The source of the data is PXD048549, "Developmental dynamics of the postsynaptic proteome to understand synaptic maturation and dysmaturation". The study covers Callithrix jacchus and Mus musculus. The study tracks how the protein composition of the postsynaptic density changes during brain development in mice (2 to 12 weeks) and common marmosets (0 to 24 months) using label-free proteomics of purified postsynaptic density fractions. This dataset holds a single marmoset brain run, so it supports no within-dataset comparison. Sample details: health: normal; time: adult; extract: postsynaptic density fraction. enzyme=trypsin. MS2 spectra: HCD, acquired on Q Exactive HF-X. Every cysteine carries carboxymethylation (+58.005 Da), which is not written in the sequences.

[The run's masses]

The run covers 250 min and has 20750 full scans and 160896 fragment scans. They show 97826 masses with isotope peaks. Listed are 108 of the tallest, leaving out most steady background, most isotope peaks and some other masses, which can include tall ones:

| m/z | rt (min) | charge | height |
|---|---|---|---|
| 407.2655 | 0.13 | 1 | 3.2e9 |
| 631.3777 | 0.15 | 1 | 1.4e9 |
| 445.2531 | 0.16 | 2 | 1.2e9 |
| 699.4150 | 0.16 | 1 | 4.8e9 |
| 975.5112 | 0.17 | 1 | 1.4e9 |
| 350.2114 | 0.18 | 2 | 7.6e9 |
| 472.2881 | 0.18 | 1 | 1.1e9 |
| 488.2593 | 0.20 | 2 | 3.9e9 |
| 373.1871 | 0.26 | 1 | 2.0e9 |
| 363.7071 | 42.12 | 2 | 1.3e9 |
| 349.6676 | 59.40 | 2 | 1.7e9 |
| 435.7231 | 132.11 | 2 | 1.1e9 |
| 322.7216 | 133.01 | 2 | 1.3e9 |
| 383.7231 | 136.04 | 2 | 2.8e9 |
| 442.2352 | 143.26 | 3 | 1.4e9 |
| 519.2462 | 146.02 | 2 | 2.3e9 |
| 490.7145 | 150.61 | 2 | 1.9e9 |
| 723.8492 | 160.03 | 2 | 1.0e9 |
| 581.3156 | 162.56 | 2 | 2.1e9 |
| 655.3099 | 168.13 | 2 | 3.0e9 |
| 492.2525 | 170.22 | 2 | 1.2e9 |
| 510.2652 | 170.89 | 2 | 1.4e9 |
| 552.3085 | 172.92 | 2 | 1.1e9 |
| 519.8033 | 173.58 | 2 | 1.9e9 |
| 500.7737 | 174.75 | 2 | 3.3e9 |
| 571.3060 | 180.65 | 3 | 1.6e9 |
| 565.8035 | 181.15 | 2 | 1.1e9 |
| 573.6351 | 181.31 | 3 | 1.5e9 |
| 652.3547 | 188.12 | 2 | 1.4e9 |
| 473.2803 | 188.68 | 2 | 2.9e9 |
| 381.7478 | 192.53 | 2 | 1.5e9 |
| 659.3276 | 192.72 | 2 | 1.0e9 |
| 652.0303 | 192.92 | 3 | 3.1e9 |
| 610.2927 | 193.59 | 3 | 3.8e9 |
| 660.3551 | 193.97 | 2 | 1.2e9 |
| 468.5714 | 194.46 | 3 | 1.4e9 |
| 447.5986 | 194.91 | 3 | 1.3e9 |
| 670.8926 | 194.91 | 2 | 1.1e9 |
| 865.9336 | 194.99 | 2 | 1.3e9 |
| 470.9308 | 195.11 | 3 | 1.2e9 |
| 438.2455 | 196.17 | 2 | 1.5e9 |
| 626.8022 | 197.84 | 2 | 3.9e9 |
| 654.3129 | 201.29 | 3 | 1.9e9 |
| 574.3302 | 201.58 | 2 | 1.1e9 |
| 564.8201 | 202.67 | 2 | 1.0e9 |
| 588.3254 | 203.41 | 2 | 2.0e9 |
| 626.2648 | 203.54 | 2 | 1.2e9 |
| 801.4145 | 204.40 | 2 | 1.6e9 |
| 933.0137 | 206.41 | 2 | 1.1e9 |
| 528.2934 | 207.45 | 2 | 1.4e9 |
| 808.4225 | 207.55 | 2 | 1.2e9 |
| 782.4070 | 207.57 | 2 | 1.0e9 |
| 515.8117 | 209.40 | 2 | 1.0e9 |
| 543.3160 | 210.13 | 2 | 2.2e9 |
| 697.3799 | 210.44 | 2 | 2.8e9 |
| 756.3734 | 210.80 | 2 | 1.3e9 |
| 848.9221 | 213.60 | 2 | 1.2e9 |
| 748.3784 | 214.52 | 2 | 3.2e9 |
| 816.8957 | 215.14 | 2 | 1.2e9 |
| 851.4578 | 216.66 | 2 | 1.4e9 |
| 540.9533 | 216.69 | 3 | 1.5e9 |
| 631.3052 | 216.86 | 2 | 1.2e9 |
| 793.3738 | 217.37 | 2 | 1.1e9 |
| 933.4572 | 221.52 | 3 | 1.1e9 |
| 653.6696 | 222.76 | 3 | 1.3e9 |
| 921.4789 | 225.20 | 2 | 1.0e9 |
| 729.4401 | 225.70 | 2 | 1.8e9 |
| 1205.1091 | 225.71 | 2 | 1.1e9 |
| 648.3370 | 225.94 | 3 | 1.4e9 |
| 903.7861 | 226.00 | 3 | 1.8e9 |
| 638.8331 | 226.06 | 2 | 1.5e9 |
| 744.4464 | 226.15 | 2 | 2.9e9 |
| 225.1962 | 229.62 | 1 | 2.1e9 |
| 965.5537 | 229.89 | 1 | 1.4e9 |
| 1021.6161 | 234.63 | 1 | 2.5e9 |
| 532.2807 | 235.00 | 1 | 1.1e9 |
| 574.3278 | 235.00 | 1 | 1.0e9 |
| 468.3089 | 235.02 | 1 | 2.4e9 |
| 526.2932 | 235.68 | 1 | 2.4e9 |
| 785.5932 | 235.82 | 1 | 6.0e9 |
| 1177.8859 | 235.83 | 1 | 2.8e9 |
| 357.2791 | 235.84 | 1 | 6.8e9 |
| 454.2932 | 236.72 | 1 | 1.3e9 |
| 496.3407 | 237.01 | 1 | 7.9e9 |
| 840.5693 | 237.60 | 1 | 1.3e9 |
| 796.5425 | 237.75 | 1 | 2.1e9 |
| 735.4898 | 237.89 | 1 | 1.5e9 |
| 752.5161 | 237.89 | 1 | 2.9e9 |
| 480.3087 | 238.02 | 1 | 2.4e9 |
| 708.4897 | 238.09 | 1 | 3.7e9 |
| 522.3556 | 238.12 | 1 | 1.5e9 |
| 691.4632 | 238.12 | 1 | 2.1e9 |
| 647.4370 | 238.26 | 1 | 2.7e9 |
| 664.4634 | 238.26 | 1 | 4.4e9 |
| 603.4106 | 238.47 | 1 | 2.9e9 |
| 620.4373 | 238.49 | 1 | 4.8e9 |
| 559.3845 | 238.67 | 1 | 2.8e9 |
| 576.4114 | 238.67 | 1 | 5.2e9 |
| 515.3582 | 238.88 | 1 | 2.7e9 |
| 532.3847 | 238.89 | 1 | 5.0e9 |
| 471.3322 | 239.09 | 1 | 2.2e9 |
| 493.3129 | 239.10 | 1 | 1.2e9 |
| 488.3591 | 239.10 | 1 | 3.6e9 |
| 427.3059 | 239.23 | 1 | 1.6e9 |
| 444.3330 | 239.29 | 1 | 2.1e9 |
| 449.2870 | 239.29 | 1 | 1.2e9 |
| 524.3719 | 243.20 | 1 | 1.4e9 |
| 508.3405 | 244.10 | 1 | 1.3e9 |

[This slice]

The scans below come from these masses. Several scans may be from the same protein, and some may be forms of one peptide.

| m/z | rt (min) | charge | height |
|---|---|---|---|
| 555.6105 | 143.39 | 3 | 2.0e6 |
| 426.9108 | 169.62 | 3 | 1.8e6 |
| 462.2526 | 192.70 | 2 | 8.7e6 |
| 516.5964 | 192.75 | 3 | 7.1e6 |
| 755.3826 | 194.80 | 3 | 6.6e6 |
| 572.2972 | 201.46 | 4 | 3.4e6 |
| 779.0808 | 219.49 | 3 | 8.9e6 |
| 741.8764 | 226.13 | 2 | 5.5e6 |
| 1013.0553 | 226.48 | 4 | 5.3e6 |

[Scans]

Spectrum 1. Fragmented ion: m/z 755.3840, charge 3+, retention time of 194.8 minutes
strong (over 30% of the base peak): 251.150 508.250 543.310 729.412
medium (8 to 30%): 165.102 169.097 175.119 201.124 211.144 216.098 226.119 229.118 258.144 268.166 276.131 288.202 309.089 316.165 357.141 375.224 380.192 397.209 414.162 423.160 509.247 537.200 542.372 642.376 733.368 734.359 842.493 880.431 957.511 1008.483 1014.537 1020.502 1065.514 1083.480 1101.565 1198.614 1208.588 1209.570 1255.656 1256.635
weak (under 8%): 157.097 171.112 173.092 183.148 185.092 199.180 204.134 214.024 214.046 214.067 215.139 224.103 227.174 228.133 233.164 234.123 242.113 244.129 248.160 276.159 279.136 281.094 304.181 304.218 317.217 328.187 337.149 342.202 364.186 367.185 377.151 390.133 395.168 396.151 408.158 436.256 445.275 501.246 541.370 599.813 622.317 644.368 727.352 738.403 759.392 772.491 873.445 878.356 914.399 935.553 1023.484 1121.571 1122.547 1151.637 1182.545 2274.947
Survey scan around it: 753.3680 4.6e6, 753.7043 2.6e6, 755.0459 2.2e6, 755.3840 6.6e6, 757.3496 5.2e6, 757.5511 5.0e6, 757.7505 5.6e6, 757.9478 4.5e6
Peptide: LHEQPQFQGPSGDLSVPAVEK isolated at M+1
Confidence in the match: 99%
Annotation: 543.31 is y5 | 508.25 is b4 | 729.41 is y7 | 251.15 is b2 | 733.37 is b6 | 226.12 is internal QP | 397.21 is internal PAVE | 229.12 is internal DL | 880.43 is b7 | 1008.48 is b8 | 1255.66 is y13 | 1065.51 is b9 | 1014.54 is y10 | 201.12 is internal LS | 842.49 is y8 | 1198.61 is y12 | 357.14 is internal PSGD | 1101.57 is y11 | 642.38 is y6 | 380.19 is b3 | 268.17 is internal VPA | 258.14 is y2-H2O | 169.10 is internal PA | 375.22 is y3 | 276.13 is internal QF | 957.51 is y9 | 185.09 is internal PS | 276.16 is y2 | 242.11 is internal GPS | 395.17 is internal HEQ | 501.25 is internal QPQF | 599.81 is y12(2+) | 224.10 is internal GPS-H2O | 157.10 is internal PS-CO | 171.11 is internal AV | 367.19 is b6(2+)

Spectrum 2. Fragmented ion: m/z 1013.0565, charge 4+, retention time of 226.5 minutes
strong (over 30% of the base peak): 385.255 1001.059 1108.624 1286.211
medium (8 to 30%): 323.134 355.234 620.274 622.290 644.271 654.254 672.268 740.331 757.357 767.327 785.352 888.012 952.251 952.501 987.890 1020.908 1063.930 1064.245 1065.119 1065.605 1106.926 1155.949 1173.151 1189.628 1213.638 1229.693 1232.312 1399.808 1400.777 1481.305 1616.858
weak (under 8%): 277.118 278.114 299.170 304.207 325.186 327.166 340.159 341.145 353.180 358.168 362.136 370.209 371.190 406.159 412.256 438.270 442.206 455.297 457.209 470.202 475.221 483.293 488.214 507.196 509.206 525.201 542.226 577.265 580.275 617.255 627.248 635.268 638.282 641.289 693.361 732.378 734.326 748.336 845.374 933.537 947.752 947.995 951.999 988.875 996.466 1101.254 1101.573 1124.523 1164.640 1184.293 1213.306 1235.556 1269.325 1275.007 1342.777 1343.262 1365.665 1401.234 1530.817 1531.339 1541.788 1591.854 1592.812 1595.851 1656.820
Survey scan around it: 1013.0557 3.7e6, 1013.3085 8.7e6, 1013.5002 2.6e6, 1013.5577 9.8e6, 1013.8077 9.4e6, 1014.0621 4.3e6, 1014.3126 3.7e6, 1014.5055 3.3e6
Peptide: LLQGATFEEVYNIILESKPEPQVELVVSRPIGDIPR
Confidence in the match: 99%
Annotation: 1001.06 is y18(2+) | 385.26 is y3 | 1286.21 is y23(2+) | 1108.62 is y20(2+) | 1229.69 is y22(2+) | 1232.31 is y33(3+) | 1173.15 is y21(2+) | 1189.63 is y31(3+) | 1106.93 is y29(3+) | 1155.95 is y30(3+) | 888.01 is y16(2+) | 355.23 is b3 | 1481.31 is y26(2+) | 1399.81 is y25(2+) | 1063.93 is y28(3+) | 1213.64 is y32(3+)+i | 987.89 is y26(3+) | 1065.12 is y19(2+) | 1020.91 is y27(3+) | 370.21 is internal LQGA | 325.19 is internal PQV | 1342.78 is y24(2+) | 455.30 is a5 | 933.54 is y25(3+) | 483.29 is b5 | 299.17 is internal LQG | 412.26 is b4 | 1213.31 is y32(3+) | 1164.64 is y21-NH3(2+) | 1591.85 is b14 | 277.12 is internal FE | 406.16 is internal FEE | 1365.67 is b12 | 1275.01 is y34(3+) | 278.11 is internal YN

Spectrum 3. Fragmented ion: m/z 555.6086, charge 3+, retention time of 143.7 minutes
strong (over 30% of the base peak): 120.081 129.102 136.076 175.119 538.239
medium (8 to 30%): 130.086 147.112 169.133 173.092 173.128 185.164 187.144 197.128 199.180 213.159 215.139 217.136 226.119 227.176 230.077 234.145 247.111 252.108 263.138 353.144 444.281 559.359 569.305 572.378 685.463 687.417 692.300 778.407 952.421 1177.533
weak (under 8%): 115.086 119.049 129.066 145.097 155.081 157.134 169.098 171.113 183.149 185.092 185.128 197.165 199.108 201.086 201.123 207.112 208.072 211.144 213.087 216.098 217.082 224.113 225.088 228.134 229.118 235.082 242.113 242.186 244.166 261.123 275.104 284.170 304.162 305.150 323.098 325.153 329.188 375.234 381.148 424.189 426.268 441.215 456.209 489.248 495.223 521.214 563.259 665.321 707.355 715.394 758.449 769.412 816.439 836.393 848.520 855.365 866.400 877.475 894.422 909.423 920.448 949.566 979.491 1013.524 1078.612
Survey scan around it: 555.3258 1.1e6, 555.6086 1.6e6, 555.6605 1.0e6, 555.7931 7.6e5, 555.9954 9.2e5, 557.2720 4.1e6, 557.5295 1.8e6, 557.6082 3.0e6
Peptide: YPVKPQPYEEQMR
Confidence in the match: 99%
Annotation: 136.08 is imm. Y | 175.12 is y1 | 1177.53 is y9 | 952.42 is y7 | 692.30 is y5 | 284.17 is b5-H2O(2+) | 563.26 is y4 | 855.37 is y6 | 261.12 is b2
Likely also present: KLATATETYIKPISK (3+, m/z 555.33): 147.11 is y1 | 234.15 is y2 | 242.19 is b2 | 444.28 is y4 | 572.38 is y5 | 685.46 is y6 | 715.39 is b7 | 848.52 is y7 | 949.57 is y8 | 1078.61 is y9

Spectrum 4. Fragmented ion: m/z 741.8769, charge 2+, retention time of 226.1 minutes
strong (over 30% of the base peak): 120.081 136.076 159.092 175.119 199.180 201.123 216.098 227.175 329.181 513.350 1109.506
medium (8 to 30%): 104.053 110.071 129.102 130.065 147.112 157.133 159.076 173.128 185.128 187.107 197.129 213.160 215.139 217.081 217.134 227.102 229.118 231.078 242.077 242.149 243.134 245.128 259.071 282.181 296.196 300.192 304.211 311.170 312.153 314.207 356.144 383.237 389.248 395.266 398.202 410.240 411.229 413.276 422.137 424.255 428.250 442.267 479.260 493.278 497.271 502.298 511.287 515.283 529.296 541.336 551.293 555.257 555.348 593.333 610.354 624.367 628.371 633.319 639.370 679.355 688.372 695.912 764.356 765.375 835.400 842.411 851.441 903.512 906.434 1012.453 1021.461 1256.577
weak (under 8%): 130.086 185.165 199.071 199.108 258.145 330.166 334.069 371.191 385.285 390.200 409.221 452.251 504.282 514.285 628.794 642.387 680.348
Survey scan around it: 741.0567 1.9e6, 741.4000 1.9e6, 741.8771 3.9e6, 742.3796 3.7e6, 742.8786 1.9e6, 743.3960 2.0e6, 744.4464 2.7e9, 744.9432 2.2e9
Peptide: LIFPCYWLVDR
Confidence in the match: 99%
Annotation: 199.18 is a2 | 227.18 is b2 | 120.08 is imm. F | 1109.51 is y8 | 175.12 is y1 | 136.08 is imm. Y | 159.09 is imm. W | 1012.45 is y7 | 555.26 is y8(2+) | 851.44 is y6 | 1256.58 is y9 | 688.37 is y5 | 502.30 is y4 | 422.14 is internal PCY | 628.79 is y9(2+)

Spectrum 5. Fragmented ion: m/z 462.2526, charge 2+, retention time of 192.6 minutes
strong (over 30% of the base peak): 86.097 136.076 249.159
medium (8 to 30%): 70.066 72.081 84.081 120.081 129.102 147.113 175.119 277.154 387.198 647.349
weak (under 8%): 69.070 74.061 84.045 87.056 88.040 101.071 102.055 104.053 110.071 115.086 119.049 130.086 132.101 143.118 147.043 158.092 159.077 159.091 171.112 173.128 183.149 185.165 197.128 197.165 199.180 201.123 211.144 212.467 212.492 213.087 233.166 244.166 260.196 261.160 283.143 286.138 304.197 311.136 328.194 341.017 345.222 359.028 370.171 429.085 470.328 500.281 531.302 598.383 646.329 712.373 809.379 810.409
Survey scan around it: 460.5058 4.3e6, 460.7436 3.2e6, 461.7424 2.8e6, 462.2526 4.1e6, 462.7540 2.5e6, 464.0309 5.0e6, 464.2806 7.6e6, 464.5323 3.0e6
Peptide: IYFLPDR
Confidence in the match: 98%
Annotation: 86.10 is imm. L/I | 136.08 is imm. Y | 249.16 is a2 | 647.35 is y5 | 70.07 is imm. P | 175.12 is y1 | 120.08 is imm. F | 277.15 is b2 | 387.20 is y3 | 500.28 is y4 | 370.17 is y3-NH3 | 233.17 is internal FL-CO | 810.41 is y6 | 283.14 is internal YF-CO | 183.15 is internal LP-CO | 311.14 is internal YF | 88.04 is imm. D | 158.09 is y1-NH3 | 261.16 is internal FL | 211.14 is internal LP | 213.09 is internal PD

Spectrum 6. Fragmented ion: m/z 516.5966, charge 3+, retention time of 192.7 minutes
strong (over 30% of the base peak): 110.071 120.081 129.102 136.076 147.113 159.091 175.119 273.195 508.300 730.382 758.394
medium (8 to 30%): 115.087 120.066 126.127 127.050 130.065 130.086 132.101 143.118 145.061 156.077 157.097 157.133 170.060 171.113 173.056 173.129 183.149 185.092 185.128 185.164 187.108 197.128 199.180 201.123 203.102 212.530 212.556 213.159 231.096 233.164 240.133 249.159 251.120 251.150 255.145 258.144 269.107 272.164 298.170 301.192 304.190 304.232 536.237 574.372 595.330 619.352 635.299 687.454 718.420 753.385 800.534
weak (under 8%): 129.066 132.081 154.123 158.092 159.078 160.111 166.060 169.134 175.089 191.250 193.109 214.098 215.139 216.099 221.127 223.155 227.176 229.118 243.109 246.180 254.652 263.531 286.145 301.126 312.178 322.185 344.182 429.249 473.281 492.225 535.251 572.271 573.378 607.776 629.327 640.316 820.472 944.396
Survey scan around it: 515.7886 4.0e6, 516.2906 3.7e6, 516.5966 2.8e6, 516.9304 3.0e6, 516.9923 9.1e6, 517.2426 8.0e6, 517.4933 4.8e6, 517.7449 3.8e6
Peptide: WNQTFIYSPVHR
Confidence in the match: 99%
Annotation: 110.07 is imm. H | 136.08 is imm. Y | 120.08 is imm. F | 175.12 is y1 | 159.09 is imm. W | 758.39 is y6 | 508.30 is y4 | 595.33 is y5 | 298.17 is y5(2+) | 254.65 is y4(2+) | 312.18 is y2 | 158.09 is y1-NH3 | 301.13 is b2

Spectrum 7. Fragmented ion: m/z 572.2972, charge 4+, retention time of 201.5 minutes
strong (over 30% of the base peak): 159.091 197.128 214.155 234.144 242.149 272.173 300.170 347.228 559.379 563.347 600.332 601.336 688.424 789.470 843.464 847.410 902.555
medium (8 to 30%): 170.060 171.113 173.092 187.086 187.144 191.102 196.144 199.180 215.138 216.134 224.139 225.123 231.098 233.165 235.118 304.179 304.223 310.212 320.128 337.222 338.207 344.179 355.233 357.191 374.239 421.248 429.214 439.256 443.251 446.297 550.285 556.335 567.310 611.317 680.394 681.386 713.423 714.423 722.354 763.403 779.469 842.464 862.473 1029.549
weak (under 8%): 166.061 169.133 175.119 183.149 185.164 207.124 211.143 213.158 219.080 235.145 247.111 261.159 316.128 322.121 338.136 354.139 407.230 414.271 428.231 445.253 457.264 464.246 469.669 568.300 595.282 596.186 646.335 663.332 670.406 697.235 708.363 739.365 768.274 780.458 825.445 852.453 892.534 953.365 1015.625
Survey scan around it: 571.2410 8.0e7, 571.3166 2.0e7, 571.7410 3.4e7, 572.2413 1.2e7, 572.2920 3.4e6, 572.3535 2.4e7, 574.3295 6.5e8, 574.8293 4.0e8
Peptide: LQTHDISSLPLPHPSPYMPR
Confidence in the match: 90%
Annotation: 272.17 is y2 | 214.16 is a2 | 847.41 is y7 | 242.15 is b2 | 224.14 is b2-H2O | 225.12 is b2-NH3 | 175.12 is y1 | 663.33 is y5 | 595.28 is b5 | 646.34 is y11(2+) | 708.36 is b6
Likely also present: QLITELVISK (2+, m/z 572.35): 234.14 is y2 | 347.23 is y3 | 355.23 is b3 | 446.30 is y4 | 559.38 is y5 | 688.42 is y6 | 789.47 is y7 | 902.56 is y8

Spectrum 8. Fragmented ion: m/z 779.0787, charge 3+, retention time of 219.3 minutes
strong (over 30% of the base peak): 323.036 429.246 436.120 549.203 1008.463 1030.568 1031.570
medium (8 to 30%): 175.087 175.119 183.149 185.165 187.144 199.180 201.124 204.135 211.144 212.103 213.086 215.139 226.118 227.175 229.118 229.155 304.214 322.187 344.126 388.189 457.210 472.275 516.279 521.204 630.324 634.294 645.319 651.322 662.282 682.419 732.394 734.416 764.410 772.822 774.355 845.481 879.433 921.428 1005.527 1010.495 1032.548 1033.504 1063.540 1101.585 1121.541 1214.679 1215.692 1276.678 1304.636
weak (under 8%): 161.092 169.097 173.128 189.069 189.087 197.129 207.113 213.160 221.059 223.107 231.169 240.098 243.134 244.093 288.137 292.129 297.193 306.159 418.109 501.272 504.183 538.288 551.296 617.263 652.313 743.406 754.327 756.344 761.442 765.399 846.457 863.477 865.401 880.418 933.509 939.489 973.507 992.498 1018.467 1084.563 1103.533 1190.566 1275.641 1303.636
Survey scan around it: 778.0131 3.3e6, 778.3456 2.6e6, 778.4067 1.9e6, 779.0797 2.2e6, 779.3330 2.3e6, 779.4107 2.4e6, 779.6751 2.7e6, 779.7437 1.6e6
Peptide: KTLEPLYQQLLSFEESPQGK
Confidence in the match: 99%
Annotation: 1008.46 is y9 | 429.25 is y4 | 516.28 is y5 | 1121.54 is y10 | 774.36 is y7 | 472.28 is b4 | 921.43 is y8 | 845.48 is b7 | 1101.59 is b9 | 645.32 is y6 | 682.42 is b6 | 1215.69 is b10+i | 1214.68 is b10 | 204.14 is y2 | 630.32 is internal PLYQQ | 743.41 is internal PLYQQL | 551.30 is b9(2+) | 1084.56 is b9-NH3 | 1103.53 is y10-H2O | 756.34 is y7-H2O

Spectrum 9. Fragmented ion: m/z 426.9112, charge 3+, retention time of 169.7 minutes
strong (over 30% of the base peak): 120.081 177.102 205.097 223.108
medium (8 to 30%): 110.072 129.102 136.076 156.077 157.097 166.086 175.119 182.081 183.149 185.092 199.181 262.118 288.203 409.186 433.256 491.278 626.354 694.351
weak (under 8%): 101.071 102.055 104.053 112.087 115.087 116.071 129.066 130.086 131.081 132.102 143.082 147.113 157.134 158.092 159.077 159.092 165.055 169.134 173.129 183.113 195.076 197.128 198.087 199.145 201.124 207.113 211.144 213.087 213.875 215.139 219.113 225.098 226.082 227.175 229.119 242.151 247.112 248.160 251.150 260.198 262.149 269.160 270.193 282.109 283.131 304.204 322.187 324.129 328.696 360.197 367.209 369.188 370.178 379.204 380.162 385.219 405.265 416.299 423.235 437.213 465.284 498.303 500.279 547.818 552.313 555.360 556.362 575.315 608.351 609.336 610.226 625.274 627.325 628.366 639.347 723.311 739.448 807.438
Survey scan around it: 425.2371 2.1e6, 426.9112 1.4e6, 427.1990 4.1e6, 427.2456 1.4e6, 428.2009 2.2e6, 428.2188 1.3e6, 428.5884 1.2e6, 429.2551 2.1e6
Peptide: SPLPIDRPDLR
Confidence in the match: 90%
Annotation: 288.20 is y2 | 185.09 is b2 | 175.12 is y1 | 157.10 is a2 | 491.28 is y8(2+) | 385.22 is y3-H2O | 270.19 is y2-H2O | 112.09 is imm. R-NH3 | 547.82 is y9(2+) | 158.09 is y1-NH3 | 328.70 is y5(2+) | 500.28 is y4

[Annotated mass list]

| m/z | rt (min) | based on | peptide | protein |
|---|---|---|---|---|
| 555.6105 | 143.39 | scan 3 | YPVKPQPYEEQMR | RIMS2 |
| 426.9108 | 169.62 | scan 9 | SPLPIDRPDLR | RIMS2 |
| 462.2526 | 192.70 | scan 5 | IYFLPDR | RIMS2 |
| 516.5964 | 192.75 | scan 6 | WNQTFIYSPVHR | RIMS2 |
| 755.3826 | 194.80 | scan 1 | LHEQPQFQGPSGDLSVPAVEK isolated at M+1 | RIMS2 |
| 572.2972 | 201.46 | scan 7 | LQTHDISSLPLPHPSPYMPR | RIMS2 |
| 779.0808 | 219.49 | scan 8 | KTLEPLYQQLLSFEESPQGK | RIMS2 |
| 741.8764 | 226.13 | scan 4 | LIFPCYWLVDR | SMPD3 |
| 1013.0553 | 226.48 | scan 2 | LLQGATFEEVYNIILESKPEPQVELVVSRPIGDIPR | RIMS2 |

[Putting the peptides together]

- Scans 1, 2, 3, 5, 6, 7, 8 and 9: 8 peptides of Regulating synaptic membrane exocytosis 2 (RIMS2, A0A8I4A1E0). These scans cover residues 183-203, 342-354, 439-449, 648-683, 769-775, 794-805, 852-871 and 1498-1517 of its 1592 residues.